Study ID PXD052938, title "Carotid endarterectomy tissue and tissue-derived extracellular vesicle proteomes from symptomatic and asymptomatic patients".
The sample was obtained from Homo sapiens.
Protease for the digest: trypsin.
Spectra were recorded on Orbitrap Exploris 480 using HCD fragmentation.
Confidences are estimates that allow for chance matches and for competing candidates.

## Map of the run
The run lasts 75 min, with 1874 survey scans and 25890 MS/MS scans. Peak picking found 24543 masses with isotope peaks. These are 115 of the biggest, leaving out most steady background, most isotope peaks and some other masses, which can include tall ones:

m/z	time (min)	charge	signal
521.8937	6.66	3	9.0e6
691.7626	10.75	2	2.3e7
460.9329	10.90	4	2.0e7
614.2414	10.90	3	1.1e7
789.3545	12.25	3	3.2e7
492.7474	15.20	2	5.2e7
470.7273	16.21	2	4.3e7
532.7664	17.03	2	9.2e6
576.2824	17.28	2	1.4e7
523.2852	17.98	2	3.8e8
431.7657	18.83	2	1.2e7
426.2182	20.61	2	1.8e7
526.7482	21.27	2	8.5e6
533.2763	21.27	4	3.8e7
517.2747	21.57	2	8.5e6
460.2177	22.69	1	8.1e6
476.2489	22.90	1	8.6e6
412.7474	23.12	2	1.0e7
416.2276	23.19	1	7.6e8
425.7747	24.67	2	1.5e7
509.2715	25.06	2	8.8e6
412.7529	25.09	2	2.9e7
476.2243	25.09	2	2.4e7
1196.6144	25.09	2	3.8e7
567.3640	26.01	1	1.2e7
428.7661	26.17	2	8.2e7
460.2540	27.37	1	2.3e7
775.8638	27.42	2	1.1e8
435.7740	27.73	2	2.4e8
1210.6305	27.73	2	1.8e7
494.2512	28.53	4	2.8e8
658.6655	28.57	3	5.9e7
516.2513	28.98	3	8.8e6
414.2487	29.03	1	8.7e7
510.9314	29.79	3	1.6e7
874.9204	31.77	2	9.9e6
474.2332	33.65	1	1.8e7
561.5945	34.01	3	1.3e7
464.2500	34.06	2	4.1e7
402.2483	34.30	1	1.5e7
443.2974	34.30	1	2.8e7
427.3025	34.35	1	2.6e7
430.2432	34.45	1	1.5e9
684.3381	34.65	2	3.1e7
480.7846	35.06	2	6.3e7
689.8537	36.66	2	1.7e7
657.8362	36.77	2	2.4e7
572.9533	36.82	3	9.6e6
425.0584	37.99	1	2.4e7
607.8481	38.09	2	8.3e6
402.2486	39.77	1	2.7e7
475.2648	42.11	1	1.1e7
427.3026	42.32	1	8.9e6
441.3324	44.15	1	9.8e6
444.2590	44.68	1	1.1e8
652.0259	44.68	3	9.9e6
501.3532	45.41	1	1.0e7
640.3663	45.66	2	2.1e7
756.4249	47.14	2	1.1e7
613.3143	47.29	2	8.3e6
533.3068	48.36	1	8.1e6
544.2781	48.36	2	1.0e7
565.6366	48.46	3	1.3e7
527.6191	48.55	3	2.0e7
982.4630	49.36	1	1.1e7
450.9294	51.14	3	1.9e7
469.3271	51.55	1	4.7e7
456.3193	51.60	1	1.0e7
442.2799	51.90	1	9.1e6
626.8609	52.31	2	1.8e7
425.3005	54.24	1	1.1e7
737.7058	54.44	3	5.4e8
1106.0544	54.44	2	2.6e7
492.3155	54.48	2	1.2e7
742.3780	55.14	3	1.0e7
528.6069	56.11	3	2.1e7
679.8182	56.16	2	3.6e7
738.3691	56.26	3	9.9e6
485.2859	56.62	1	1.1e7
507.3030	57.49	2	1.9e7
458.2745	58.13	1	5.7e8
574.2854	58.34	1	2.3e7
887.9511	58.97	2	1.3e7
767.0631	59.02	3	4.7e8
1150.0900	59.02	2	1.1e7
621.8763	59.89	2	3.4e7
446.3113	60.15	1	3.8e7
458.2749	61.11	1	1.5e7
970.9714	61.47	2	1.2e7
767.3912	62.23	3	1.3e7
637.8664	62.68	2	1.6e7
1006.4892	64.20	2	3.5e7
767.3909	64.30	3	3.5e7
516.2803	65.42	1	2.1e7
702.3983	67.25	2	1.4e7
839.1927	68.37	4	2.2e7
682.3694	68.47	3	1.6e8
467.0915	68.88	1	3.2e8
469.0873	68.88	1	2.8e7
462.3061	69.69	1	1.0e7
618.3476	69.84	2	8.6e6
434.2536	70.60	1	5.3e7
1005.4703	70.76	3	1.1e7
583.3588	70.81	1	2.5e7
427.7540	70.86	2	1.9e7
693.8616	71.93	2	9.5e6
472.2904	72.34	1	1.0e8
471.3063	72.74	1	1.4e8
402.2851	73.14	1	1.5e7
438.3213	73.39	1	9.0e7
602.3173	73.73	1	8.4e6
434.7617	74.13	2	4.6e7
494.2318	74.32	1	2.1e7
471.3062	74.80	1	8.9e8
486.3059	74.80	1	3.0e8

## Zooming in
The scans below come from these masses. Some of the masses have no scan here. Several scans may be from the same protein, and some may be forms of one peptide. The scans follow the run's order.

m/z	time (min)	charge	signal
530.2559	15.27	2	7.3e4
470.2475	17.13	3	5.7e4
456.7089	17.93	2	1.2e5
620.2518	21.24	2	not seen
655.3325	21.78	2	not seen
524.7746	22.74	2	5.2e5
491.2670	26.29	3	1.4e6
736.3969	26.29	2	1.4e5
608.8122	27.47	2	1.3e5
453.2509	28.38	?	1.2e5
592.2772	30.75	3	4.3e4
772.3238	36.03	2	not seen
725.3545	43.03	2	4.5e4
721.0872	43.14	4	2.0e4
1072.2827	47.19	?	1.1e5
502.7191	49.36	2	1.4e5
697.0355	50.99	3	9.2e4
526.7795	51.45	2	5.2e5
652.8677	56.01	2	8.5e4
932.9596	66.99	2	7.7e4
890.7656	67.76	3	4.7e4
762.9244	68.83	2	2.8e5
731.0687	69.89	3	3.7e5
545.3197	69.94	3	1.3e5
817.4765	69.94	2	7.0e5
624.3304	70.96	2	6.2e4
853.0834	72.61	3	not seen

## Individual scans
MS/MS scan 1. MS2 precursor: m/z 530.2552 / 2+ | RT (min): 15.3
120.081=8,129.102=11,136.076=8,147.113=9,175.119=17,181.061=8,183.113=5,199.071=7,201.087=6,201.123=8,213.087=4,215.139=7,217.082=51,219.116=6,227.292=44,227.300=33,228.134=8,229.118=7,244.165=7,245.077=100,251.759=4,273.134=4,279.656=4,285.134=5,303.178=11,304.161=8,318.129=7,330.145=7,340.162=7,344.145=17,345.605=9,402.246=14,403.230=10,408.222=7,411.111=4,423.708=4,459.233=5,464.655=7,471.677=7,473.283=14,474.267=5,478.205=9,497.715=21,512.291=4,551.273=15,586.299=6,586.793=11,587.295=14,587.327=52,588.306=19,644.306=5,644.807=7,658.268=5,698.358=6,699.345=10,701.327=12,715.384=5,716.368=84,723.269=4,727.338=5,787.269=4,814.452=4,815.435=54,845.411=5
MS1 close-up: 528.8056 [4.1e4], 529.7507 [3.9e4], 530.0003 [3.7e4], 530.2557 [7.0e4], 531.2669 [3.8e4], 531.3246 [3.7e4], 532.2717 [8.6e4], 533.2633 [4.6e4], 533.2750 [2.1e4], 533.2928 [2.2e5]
Interpreted peaks: y1 = 175.119, EV-CO internal = 201.123, a2 = 217.082, VQ internal = 228.134, EV internal = 229.118, b2 = 245.077, y2 = 303.178, b3 = 344.145, y3 = 402.246, y7^2+ = 408.222, y4 = 473.283, y5 = 587.327, b6 = 658.268, y6-NH3 = 699.345, y6 = 716.368, y7 = 815.435
Sequences that fit: {"DEVQ(+0.98)NAVQR": "tentative", "DEVQN(+0.98)AVQR": "tentative"}
The site of the modification is ambiguous.
From: Collagen alpha-3(VI) chain (COL6A3, P12111)

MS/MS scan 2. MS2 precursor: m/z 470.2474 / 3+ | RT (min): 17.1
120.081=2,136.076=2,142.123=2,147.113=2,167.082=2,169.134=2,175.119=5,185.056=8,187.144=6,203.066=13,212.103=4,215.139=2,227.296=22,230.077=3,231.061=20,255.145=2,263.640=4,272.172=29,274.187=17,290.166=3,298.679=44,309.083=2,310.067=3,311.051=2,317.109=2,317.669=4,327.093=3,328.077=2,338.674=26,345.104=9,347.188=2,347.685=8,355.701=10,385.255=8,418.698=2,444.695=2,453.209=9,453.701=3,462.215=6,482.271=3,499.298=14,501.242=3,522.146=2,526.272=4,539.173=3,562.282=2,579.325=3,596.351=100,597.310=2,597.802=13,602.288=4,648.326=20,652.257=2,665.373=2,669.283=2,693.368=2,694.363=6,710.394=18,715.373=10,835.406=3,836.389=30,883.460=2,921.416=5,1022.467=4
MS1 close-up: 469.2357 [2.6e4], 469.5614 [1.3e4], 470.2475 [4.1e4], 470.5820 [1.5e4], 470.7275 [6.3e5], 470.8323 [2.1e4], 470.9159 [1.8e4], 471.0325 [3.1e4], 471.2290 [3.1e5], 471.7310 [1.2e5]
Interpreted peaks: y1 = 175.119, a2 = 187.144, b2 = 215.139, y4^2+ = 263.640, y2 = 274.187, y6^2+ = 347.685, b5-NH3 = 482.271, b5 = 499.298, y4 = 526.272, y10^2+ = 562.282, y5 = 597.310, y11^2+ = 597.802, y12^2+ = 648.326, y6 = 694.363, b7 = 715.373, b9 = 883.460
Sequences that fit: {"LTAGRTDPAHDVR": "firm"}
From: Collagen alpha-1(VI) chain (COL6A1, P12109)

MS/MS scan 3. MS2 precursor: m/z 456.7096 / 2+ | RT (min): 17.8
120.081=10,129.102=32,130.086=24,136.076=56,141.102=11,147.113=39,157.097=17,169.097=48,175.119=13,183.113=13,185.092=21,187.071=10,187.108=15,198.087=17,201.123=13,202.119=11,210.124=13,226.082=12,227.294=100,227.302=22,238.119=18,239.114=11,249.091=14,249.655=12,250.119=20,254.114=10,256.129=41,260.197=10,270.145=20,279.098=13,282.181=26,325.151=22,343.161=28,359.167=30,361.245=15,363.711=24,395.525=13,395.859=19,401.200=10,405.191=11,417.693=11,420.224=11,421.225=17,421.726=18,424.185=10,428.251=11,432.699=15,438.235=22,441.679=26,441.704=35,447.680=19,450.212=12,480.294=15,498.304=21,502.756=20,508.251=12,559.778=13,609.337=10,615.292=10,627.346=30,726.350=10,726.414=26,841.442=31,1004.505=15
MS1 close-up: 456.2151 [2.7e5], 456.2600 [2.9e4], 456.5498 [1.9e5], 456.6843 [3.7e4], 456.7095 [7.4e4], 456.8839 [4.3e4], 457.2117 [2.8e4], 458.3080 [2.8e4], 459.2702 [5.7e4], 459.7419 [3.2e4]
Interpreted peaks: no assignments
Sequences that fit: unassigned

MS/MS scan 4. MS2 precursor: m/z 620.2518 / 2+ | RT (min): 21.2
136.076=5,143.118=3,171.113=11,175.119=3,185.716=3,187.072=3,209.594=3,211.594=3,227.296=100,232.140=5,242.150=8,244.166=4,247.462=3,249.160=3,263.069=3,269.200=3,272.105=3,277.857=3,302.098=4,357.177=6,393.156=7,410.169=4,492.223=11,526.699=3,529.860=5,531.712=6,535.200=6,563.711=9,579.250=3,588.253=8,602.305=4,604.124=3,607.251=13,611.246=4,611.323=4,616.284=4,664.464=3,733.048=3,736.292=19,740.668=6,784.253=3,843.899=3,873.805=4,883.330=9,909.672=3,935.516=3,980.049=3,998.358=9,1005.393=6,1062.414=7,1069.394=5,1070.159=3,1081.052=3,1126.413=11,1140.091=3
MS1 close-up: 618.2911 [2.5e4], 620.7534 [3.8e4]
Interpreted peaks: no assignments
Sequences that fit: unidentified

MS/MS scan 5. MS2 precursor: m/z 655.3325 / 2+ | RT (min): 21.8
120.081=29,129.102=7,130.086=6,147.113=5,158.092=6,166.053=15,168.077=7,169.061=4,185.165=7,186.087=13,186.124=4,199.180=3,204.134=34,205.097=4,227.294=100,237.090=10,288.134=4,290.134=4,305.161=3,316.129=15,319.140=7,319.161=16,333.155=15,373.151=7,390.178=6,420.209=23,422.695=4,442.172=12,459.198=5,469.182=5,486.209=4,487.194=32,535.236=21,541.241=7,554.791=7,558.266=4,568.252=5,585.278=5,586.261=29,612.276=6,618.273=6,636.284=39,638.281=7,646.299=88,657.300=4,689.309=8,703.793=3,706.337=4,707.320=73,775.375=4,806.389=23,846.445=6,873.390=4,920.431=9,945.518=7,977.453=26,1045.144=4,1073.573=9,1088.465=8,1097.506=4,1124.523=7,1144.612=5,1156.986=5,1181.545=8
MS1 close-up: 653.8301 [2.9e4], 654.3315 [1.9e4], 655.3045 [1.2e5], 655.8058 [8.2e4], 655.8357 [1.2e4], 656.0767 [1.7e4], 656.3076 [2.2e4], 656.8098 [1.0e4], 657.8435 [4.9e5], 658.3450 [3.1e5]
Interpreted peaks: y1 = 166.053, a2 = 185.165, y2 = 237.090, y7 = 806.389, b7 = 846.445, b8 = 945.518, b9 = 1073.573, y9 = 1097.506, b10 = 1144.612
Sequences that fit: {"LVQYRGEVQAM(+15.99)": "fair"}
From: Apolipoprotein E (APOE, P02649), if the peptide is right

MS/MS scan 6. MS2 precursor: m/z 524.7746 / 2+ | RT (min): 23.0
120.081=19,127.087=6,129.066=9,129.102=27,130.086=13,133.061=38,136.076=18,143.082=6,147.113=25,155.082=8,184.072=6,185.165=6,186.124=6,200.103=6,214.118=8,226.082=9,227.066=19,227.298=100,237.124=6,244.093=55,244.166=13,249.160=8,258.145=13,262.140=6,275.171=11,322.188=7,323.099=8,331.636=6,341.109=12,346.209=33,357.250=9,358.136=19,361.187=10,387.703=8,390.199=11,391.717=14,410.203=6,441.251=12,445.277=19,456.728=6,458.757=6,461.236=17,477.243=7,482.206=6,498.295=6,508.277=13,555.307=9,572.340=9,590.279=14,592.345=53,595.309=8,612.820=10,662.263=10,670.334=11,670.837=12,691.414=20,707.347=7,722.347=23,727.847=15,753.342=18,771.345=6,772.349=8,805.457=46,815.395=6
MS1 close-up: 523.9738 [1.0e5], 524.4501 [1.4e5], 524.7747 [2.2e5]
Interpreted peaks: immonium F = 120.081, y1-H2O = 129.102, y1-NH3 = 130.086, y1 = 147.113, b2-H2O = 226.082, b2-NH3 = 227.066, b2 = 244.093, y2-NH3 = 258.145, y2 = 275.171, b3-NH3 = 341.109, y3 = 346.209, b3 = 358.136, NVF internal = 361.187, y4 = 445.277, y5 = 592.345, y6 = 691.414, y7 = 805.457
Sequences that fit: {"DQNVFVAQK": "firm"}
From: Collagen alpha-3(VI) chain (COL6A3, P12111)

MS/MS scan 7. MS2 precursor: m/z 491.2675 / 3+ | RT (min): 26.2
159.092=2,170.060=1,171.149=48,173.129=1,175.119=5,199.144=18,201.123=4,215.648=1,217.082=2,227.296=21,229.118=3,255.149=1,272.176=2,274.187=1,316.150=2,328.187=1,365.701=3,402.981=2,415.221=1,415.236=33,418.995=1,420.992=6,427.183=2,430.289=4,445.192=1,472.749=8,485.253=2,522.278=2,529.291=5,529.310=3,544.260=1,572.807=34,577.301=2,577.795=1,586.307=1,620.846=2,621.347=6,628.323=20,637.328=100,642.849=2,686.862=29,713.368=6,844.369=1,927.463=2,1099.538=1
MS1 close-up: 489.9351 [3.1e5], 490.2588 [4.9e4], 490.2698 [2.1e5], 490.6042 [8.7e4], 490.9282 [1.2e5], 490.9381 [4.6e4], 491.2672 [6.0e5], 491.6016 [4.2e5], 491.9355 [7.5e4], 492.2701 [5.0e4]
Interpreted peaks: a2 = 171.149, SL-CO internal = 173.129, y1 = 175.119, b2 = 199.144, SL internal = 201.123, y3^2+ = 215.648, ES internal = 217.082, VE internal = 229.118, y2 = 274.187, VES internal = 316.150, b3 = 328.187, y6^2+ = 365.701, b4 = 415.221, y7^2+ = 415.236, y3 = 430.289, ESLD internal = 445.192, y8^2+ = 472.749, y9^2+ = 529.291, y10^2+ = 572.807, y11-H2O^2+ = 628.323, y11^2+ = 637.328, y12^2+ = 686.862, y6-NH3 = 713.368
Sequences that fit: {"VVESLDVGQDRVR": "firm"}
From: Collagen alpha-3(VI) chain (COL6A3, P12111)

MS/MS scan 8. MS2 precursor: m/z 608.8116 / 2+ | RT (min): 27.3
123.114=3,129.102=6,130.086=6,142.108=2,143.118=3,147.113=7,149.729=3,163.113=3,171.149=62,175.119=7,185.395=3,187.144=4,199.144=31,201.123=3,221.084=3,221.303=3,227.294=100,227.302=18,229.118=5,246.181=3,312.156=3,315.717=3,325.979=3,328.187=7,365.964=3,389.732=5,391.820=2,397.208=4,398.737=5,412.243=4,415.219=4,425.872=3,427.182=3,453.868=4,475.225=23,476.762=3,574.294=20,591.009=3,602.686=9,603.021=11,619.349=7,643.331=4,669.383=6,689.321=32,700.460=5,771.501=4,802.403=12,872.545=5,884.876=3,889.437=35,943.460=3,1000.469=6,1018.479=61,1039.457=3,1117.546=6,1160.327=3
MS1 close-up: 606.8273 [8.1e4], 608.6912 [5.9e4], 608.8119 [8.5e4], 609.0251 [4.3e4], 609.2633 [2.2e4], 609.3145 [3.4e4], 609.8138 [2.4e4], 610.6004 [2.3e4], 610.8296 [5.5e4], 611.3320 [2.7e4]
Against scan 7, the neutral mass is about 255.17 Da lighter. Recurring here: scan 7's b2, b3, b4 and y1.
Interpreted peaks: a2 = 171.149, y1 = 175.119, b2 = 199.144, SL internal = 201.123, VE internal = 229.118, b3 = 328.187, b4-H2O = 397.208, b4 = 415.219, y4 = 475.225, y5 = 574.294, b6 = 643.331, y6 = 689.321, y7 = 802.403, y8 = 889.437, y9-H2O = 1000.469, y9 = 1018.479, y10 = 1117.546
Sequences that fit: {"VVESLDVGQDR": "firm"}
From: Collagen alpha-3(VI) chain (COL6A3, P12111)

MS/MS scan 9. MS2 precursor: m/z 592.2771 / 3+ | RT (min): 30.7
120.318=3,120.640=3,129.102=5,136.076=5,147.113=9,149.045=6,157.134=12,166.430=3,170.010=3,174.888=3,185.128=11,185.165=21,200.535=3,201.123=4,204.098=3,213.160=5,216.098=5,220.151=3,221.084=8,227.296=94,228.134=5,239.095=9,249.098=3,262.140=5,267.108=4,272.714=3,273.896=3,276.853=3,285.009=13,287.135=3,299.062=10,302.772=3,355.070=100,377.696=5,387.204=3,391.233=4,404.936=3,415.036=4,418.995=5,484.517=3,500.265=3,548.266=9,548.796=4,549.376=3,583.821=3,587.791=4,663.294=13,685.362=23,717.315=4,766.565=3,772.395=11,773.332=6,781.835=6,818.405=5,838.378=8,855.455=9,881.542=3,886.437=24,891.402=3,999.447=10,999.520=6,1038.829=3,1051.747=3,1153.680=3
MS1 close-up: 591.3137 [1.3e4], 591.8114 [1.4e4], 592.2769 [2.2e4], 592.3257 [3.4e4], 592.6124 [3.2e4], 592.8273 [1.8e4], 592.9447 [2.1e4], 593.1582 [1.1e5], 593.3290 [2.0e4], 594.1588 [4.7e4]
Interpreted peaks: y1-H2O = 129.102, y1 = 147.113, a2 = 185.165, b2 = 213.160, y2 = 262.140, y5 = 548.266, y6 = 663.294, y12^2+ = 717.315, y13^2+ = 781.835, y14^2+ = 838.378, y8 = 891.402, b8 = 999.447
Sequences that fit: {"VIEH(+15.99)IM(+15.99)EDLDTNADK": "fair"}
From: Protein S100-A9 (S100A9, P06702), if the peptide is right

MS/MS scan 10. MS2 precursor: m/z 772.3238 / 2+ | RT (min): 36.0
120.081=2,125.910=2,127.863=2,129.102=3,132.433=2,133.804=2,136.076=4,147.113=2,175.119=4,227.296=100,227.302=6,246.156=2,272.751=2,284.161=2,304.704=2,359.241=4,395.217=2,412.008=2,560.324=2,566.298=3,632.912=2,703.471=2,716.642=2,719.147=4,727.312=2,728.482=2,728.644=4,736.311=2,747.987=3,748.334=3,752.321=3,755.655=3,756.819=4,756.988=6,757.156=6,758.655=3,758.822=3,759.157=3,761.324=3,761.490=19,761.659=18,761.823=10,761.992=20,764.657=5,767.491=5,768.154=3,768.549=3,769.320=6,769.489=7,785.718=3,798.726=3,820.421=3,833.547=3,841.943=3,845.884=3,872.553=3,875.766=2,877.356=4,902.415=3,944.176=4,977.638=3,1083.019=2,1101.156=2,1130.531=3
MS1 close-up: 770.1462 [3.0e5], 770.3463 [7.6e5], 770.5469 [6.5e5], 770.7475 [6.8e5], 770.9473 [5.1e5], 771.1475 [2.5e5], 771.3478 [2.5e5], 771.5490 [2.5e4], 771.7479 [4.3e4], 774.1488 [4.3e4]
Interpreted peaks: no assignments
Sequences that fit: no confident match

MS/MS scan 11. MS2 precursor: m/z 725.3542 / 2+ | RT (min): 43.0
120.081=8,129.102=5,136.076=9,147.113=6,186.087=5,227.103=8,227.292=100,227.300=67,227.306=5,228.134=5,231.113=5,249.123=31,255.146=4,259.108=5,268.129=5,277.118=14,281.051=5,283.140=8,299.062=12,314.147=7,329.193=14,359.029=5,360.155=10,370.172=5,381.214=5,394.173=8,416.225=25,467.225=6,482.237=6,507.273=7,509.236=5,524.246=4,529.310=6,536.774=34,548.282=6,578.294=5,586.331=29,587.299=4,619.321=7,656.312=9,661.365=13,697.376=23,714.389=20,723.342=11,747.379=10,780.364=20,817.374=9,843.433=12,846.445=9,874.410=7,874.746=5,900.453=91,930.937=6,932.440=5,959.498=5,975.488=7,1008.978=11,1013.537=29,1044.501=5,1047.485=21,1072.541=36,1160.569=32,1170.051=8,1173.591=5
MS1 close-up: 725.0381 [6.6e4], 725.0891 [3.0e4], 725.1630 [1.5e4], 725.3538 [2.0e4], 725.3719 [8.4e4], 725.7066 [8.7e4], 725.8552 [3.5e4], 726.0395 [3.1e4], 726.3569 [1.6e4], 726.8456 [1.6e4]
Interpreted peaks: immonium F = 120.081, y1-H2O = 129.102, y1 = 147.113, a2 = 249.123, b2-H2O = 259.108, b2 = 277.118, b3-H2O = 360.155, y9^2+ = 536.774, y4 = 548.282, y10-H2O^2+ = 578.294, y10^2+ = 587.299, y5 = 619.321, y6 = 747.379, y7 = 846.445, y8 = 975.488, y9 = 1072.541, y10 = 1173.591
Sequences that fit: {"EFTPEVQASWQK": "firm"}
From: Hemoglobin subunit gamma-2 (HBG2, P69892) (or a close relative)

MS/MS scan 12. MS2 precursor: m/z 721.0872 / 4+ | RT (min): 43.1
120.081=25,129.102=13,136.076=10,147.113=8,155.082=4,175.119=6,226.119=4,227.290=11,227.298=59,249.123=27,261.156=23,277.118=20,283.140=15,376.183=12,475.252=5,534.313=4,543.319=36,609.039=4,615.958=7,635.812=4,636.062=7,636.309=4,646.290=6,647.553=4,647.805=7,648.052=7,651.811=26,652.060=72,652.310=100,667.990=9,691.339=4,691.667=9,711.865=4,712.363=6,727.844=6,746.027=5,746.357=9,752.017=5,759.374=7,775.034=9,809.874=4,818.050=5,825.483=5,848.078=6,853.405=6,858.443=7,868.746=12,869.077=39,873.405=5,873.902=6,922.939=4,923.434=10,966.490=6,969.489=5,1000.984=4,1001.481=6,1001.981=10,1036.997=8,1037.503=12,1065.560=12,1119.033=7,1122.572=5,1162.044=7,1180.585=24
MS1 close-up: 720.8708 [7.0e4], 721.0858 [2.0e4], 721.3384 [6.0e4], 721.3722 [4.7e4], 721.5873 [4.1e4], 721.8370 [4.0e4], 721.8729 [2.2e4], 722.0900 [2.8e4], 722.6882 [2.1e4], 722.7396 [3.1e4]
Interpreted peaks: immonium F = 120.081, immonium Y = 136.076, y1 = 175.119, a2 = 249.123, b2 = 277.118, PGQ internal = 283.140, y15^3+ = 615.958, b6 = 646.290, y23^4+ = 652.060, y23^4+ isotope = 652.310, y17^3+ = 667.990, y18^3+ = 691.667, y12^2+ = 727.844, y19^3+ = 746.027, y19^3+ isotope = 746.357, y20^3+ = 775.034, y23^3+ = 869.077, y14^2+ = 873.902, y15^2+ = 923.434, y17^2+ = 1001.481, y17^2+ isotope = 1001.981, y18^2+ = 1036.997, y18^2+ isotope = 1037.503, y20^2+ = 1162.044
Sequences that fit: {"FEPGQSYAGVVQ(+0.98)YSHSQM(+15.99)QEHVSLR": "speculative", "FEPGQSYAGVVQYSHSQM(+15.99)Q(+0.98)EHVSLR": "speculative", "FEPGQSYAGVVQYSHSQ(+0.98)M(+15.99)QEHVSLR": "speculative"}
The site of the modification is ambiguous.
From: Collagen alpha-1(VI) chain (COL6A1, P12109), if the peptide is right

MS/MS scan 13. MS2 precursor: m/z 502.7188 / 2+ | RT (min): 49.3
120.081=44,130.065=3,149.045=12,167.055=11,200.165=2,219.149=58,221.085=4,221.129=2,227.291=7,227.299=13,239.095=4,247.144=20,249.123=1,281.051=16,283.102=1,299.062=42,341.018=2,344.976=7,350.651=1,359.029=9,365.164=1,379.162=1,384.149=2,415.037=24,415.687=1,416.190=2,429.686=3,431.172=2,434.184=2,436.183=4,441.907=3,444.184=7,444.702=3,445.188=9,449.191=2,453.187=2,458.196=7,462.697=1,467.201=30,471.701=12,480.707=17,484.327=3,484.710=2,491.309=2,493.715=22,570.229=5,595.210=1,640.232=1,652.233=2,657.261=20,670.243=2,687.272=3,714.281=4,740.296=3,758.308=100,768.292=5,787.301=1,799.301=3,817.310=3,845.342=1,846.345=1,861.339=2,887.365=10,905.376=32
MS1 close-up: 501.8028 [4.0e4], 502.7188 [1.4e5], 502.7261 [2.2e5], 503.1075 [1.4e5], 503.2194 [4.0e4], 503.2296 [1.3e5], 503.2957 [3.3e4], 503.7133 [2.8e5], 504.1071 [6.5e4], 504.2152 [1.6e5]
Interpreted peaks: immonium F = 120.081, y6-H2O^2+ = 444.184, y6^2+ = 453.187, prec-H2O^2+ = 493.715, b4 = 570.229, y6-H2O = 887.365, y6 = 905.376
Sequences that fit: {"VC(+57.02)YFMER": "tentative"}
From: Dynein axonemal heavy chain 9 (DNAH9, Q9NYC9), if the peptide is right

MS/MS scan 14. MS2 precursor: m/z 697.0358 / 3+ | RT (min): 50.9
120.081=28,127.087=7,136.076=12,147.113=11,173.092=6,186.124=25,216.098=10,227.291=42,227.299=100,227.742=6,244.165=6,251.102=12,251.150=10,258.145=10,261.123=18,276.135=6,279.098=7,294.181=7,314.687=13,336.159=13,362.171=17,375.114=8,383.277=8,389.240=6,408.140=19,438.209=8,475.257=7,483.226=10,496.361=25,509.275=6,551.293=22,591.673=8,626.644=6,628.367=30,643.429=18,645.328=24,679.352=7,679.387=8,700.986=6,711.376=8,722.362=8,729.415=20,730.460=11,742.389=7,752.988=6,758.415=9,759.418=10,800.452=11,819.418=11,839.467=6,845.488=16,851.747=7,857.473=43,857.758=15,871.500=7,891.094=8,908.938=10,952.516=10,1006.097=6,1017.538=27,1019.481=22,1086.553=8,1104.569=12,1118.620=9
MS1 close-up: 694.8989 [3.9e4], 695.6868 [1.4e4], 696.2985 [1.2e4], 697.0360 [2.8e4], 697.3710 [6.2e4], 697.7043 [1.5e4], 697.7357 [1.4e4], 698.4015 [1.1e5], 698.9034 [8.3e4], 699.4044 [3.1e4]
Interpreted peaks: immonium F = 120.081, b2-NH3^2+ = 127.087, y1 = 147.113, y2-H2O = 258.145, y6^2+ = 314.687, SDGN(+0.98) internal = 375.114, b3 = 383.277, y3 = 389.240, b4 = 496.361, b9^2+ = 509.275, y6 = 628.367, b5 = 643.429, b12^2+ = 645.328, b14-H2O^2+ = 722.362, y7 = 729.415, b6 = 730.460, y8 = 800.452, y9-H2O = 839.467, b7 = 845.488, y9 = 857.473, b9 = 1017.538, b10-H2O = 1086.553, b10 = 1104.569
Sequences that fit: {"RLLLFSDGN(+0.98)SQGATPAAIEK": "firm"}
From: Collagen alpha-1(VI) chain (COL6A1, P12109)

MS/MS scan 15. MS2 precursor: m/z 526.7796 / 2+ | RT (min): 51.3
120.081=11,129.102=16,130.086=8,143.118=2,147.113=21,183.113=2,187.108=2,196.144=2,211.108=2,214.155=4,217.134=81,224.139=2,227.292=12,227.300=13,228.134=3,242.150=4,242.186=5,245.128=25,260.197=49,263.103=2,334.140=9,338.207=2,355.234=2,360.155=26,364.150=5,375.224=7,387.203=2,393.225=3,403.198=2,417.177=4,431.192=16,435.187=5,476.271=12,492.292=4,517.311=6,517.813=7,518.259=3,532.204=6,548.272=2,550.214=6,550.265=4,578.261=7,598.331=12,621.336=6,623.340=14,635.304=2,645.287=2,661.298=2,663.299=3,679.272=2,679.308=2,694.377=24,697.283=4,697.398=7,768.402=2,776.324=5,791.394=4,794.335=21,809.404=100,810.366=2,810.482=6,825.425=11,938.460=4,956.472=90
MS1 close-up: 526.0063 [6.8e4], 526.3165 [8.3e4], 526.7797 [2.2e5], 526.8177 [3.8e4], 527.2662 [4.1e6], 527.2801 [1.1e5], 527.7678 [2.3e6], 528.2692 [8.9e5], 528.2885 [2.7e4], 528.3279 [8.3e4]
Interpreted peaks: immonium F = 120.081, b2-NH3 = 211.108, b2 = 228.134, y3 = 393.225, y4 = 492.292, y5 = 621.336, y6 = 768.402, y7 = 825.425
Sequences that fit: {"LNGFEVFAR": "good"}
From: Integrin alpha-V (ITGAV, P06756)

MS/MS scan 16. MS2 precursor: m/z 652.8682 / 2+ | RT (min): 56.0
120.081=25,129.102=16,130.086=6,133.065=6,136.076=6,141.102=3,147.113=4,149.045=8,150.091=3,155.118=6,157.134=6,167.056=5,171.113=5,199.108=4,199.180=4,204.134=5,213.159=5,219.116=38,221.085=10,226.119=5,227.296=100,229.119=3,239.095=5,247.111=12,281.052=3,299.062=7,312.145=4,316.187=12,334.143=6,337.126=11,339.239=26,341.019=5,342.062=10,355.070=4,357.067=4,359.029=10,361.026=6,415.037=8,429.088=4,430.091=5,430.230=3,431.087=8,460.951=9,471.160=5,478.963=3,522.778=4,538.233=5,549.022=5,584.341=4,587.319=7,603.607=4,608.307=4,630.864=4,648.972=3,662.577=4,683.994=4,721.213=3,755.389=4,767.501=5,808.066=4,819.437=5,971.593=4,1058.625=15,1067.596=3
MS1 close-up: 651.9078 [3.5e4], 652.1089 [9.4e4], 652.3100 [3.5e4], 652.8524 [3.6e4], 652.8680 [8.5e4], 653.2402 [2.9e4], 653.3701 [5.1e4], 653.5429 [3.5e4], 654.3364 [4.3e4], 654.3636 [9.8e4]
Interpreted peaks: immonium F = 120.081, a2 = 219.116, b2 = 247.111, y3 = 316.187, b3 = 334.143, PLK internal = 339.239, b5 = 538.233, b6-CH4SO = 587.319, y7 = 767.501, y9 = 971.593, y10 = 1058.625
Sequences that fit: {"M(+15.99)VSGFIPLKPTV": "speculative"}
From: Alpha-2-macroglobulin (A2M, P01023) (or a close relative), if the peptide is right

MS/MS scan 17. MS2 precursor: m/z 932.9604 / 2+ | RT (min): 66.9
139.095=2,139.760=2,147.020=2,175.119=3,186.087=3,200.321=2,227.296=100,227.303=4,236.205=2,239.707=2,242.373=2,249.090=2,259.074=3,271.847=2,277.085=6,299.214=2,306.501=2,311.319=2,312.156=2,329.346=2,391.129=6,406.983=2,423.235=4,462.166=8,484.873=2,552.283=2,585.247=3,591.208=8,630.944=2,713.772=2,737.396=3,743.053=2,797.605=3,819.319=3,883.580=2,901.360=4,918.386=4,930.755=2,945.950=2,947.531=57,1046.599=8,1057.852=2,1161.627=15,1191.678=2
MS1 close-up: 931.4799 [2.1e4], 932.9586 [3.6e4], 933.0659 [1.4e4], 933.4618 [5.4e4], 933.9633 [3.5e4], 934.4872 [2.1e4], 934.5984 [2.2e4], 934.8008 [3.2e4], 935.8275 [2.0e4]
Interpreted peaks: y1 = 175.119, NA internal = 186.087, a2 = 249.090, b2-H2O = 259.074, b2 = 277.085, DVP internal = 312.156, b3 = 391.129, y3 = 423.235, b4 = 462.166, b5 = 591.208, y6 = 737.396, b7 = 819.319, b8-NH3 = 901.360, b8 = 918.386, y8 = 947.531, y9 = 1046.599, y10 = 1161.627
Sequences that fit: {"M(+15.99)ENAELDVPIQSVFTR": "firm"}
From: Thrombospondin-1 (THBS1, P07996)

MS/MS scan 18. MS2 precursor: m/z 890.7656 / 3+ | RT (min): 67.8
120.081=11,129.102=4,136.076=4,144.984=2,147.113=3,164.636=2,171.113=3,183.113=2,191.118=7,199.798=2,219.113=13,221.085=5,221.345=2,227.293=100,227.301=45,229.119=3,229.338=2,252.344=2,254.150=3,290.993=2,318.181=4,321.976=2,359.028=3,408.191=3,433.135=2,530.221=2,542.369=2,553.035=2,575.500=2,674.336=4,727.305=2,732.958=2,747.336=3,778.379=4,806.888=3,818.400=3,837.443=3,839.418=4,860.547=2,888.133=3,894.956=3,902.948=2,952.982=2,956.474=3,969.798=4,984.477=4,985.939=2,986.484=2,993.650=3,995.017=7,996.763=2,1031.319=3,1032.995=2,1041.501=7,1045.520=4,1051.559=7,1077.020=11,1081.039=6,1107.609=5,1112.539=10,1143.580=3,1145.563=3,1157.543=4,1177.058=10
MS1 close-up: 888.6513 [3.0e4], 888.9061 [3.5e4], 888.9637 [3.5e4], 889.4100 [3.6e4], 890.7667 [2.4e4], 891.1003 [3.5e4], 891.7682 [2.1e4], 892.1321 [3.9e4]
Interpreted peaks: immonium F = 120.081, y1-H2O = 129.102, immonium Y = 136.076, y1 = 147.113, a2 = 191.118, b2 = 219.113, b3 = 318.181, y3 = 408.191, y11^2+ = 674.336, y6 = 778.379, y15^2+ = 902.948, y16^2+ = 984.477, y17-NH3^2+ = 1032.995, y17^2+ = 1041.501, y18^2+ = 1077.020, y19^2+ = 1112.539, y20^2+ = 1177.058
Sequences that fit: {"FAVEAANYQDTIGRLQDEIQNM(+15.99)K": "firm"}
From: Vimentin (VIM, P08670)

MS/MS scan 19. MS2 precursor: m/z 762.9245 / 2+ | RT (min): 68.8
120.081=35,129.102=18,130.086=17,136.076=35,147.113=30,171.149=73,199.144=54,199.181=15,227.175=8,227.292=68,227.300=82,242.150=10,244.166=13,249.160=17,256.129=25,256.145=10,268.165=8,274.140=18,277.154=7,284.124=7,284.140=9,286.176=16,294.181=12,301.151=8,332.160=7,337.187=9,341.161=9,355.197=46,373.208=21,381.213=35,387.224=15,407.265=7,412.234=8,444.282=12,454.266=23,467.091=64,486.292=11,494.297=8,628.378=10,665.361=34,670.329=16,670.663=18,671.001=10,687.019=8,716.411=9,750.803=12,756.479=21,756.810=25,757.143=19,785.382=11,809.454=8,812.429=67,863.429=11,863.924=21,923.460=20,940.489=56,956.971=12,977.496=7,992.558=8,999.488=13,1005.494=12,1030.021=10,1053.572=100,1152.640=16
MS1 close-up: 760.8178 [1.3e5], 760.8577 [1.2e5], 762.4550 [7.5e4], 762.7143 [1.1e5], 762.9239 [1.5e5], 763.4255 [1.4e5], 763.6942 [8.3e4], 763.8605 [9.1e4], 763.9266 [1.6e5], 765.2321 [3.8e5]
Interpreted peaks: immonium F = 120.081, y1-H2O = 129.102, y1-NH3 = 130.086, y1 = 147.113, a2 = 171.149, b2 = 199.144, LQ internal = 242.150, VSS-H2O internal = 256.129, b3-H2O = 268.165, VSS internal = 274.140, y2-NH3 = 277.154, b3 = 286.176, y2 = 294.181, b4-H2O = 355.197, b4 = 373.208, y3 = 381.213, SSVL internal = 387.224, b5-H2O = 454.266, y4 = 494.297, y6 = 665.361, y7 = 812.429, y8-NH3 = 923.460, y8 = 940.489, y9 = 1053.572, y10 = 1152.640
Sequences that fit: {"VVSSVLQFGNISFK": "firm"}
From: Myosin-10 (MYH10, P35580)

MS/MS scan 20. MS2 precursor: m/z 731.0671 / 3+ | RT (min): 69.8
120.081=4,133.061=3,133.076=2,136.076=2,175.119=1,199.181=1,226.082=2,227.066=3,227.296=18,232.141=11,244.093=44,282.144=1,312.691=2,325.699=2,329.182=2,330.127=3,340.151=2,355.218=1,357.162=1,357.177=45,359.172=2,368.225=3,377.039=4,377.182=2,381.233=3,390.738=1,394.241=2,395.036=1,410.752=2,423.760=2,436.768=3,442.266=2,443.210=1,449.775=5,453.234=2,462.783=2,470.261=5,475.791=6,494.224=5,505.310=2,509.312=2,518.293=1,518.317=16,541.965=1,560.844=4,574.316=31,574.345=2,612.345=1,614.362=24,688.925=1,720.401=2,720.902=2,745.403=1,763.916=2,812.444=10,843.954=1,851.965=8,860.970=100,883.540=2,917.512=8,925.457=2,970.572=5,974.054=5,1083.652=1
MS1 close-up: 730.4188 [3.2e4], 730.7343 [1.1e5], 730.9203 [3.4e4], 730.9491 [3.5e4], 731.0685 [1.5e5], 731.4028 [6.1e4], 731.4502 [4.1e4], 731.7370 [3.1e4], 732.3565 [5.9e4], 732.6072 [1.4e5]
Interpreted peaks: y1 = 175.119, b2-H2O = 226.082, b2-NH3 = 227.066, y2 = 232.141, b2 = 244.093, PPS internal = 282.144, a3 = 329.182, b3-NH3 = 340.151, b3 = 357.177, a4 = 442.266, b4-NH3 = 453.234, b4 = 470.261, PPSPN(+0.98) internal = 494.224, y11^2+ = 614.362, y13^2+ = 720.401, y13^2+ isotope = 720.902, y14^2+ = 763.916, y15^2+ = 812.444, y16-H2O^2+ = 851.965, y16^2+ = 860.970, y17^2+ = 917.512, y18^2+ = 974.054
Sequences that fit: {"DQLLPPSPN(+0.98)NRIALVITDGR isolated at M+1": "tentative"}
From: Collagen alpha-1(VI) chain (COL6A1, P12109), if the peptide is right

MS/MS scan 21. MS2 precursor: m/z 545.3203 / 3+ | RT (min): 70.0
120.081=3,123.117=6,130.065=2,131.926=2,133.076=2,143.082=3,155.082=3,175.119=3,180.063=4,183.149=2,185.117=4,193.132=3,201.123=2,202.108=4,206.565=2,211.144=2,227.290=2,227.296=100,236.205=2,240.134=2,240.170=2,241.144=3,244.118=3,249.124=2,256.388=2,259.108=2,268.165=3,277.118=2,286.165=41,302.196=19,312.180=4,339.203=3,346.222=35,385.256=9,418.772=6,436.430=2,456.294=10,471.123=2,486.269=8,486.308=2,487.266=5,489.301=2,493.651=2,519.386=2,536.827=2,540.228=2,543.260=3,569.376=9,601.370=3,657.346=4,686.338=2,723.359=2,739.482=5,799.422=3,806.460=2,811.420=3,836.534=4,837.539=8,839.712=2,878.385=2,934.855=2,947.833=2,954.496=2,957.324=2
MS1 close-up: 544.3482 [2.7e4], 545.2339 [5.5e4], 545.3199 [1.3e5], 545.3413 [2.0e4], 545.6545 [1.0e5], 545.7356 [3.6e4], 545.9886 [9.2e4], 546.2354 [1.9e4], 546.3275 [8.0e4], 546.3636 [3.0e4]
Interpreted peaks: b2 = 143.082, y1 = 175.119, y3^2+ = 193.132, b3 = 240.134, y3 = 385.256, y8^2+ = 418.772, y4 = 456.294, y5 = 569.376, y7 = 739.482, y8 = 836.534
Sequences that fit: {"AAPLQGM(+15.99)LPGLLAPLR": "good"}
From: Collagen alpha-3(VI) chain (COL6A3, P12111)

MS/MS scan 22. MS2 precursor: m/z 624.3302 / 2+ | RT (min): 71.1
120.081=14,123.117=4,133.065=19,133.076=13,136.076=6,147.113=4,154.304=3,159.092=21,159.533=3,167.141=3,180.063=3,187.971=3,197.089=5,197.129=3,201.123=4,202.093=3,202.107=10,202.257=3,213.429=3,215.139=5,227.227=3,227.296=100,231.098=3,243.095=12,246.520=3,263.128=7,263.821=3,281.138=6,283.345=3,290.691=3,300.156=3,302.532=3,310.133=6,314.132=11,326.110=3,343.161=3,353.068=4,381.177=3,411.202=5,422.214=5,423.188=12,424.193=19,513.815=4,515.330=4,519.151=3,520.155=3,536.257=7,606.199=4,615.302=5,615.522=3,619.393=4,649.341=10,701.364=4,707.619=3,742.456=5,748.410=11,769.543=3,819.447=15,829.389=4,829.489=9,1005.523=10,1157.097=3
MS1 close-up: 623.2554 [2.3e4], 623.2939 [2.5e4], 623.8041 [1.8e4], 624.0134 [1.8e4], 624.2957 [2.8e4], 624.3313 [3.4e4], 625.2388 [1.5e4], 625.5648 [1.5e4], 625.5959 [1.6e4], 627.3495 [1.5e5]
Interpreted peaks: immonium W = 159.092, a2 = 215.139, b3-H2O = 411.202, y3 = 422.214, y4 = 536.257, y5 = 649.341, y6 = 748.410, y7 = 819.447, y8 = 1005.523
Sequences that fit: {"ELWAVLNGW(+3.99)R": "good"}
From: Sorcin (SRI, P30626)

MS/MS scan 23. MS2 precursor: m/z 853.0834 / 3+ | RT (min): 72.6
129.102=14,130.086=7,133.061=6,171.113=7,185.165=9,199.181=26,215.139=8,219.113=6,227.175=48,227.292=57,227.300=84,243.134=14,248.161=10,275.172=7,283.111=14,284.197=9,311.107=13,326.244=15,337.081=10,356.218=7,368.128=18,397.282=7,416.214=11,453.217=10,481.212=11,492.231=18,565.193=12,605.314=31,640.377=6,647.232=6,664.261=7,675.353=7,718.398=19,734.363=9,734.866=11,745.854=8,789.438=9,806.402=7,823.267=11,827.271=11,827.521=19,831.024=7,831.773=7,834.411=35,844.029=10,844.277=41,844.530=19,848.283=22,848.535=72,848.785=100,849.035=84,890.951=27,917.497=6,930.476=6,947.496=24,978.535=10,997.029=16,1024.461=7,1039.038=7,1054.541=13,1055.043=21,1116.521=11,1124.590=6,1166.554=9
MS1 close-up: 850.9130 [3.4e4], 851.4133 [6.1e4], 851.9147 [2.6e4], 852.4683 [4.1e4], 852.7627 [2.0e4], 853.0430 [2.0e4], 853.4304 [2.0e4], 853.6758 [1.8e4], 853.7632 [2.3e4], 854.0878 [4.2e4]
Interpreted peaks: y1-H2O = 129.102, y1-NH3 = 130.086, y2 = 275.172, b3 = 337.081, b5 = 565.193, b6-NH3 = 647.232, b6 = 664.261, y15^2+ = 834.411, y16^2+ = 890.951, y17^2+ = 947.496, y18^2+ = 997.029, y19^2+ = 1054.541, y19^2+ isotope = 1055.043
Sequences that fit: {"AC(+47.98)NLDVILGFDGSRDQNVFVAQK": "tentative"}
From: Collagen alpha-3(VI) chain (COL6A3, P12111), if the peptide is right

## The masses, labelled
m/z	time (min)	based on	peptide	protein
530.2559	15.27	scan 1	DEVQ(+0.98)NAVQR (site uncertain)	COL6A3
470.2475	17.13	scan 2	LTAGRTDPAHDVR	COL6A1
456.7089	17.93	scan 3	unassigned	-
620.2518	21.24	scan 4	unassigned	-
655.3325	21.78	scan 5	LVQYRGEVQAM(+15.99) (uncertain)	APOE, if the peptide is right
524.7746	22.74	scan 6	DQNVFVAQK	COL6A3
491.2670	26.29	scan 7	VVESLDVGQDRVR	COL6A3
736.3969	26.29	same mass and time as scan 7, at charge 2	VVESLDVGQDRVR	COL6A3
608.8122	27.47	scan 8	VVESLDVGQDR	COL6A3
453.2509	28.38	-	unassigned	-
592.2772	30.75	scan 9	VIEH(+15.99)IM(+15.99)EDLDTNADK (uncertain)	S100A9, if the peptide is right
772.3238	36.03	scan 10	unassigned	-
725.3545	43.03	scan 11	EFTPEVQASWQK	HBG2 (or a close relative)
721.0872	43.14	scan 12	FEPGQSYAGVVQ(+0.98)YSHSQM(+15.99)QEHVSLR (only a guess)	COL6A1, if the peptide is right
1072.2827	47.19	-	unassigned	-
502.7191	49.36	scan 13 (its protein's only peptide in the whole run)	VC(+57.02)YFMER (uncertain)	DNAH9, if the peptide is right (rests on one peptide)
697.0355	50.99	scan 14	RLLLFSDGN(+0.98)SQGATPAAIEK	COL6A1
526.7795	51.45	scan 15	LNGFEVFAR	ITGAV
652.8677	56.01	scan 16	M(+15.99)VSGFIPLKPTV (only a guess)	A2M (or a close relative), if the peptide is right
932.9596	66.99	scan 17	M(+15.99)ENAELDVPIQSVFTR	THBS1
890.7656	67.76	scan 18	FAVEAANYQDTIGRLQDEIQNM(+15.99)K	VIM
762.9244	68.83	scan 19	VVSSVLQFGNISFK	MYH10
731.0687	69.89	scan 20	DQLLPPSPN(+0.98)NRIALVITDGR isolated at M+1 (uncertain)	COL6A1, if the peptide is right
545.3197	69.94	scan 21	AAPLQGM(+15.99)LPGLLAPLR	COL6A3
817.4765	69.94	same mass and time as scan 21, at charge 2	AAPLQGM(+15.99)LPGLLAPLR	COL6A3
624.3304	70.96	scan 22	ELWAVLNGW(+3.99)R	SRI
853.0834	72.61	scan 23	AC(+47.98)NLDVILGFDGSRDQNVFVAQK (only a guess)	COL6A3, if the peptide is right

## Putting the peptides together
- Scans 1, 6, 7, 8 and 21: 5 peptides of Collagen alpha-3(VI) chain (COL6A3, P12111). These scans cover residues 610-625, 1054-1066, 1293-1301 and 1848-1856 of its 3177 residues. Scan 23 may belong here too.
- Scans 2 and 14: 2 peptides of Collagen alpha-1(VI) chain (COL6A1, P12109). These scans cover residues 860-872 and 938-957 of its 1028 residues. Scans 12 and 20 may belong here too.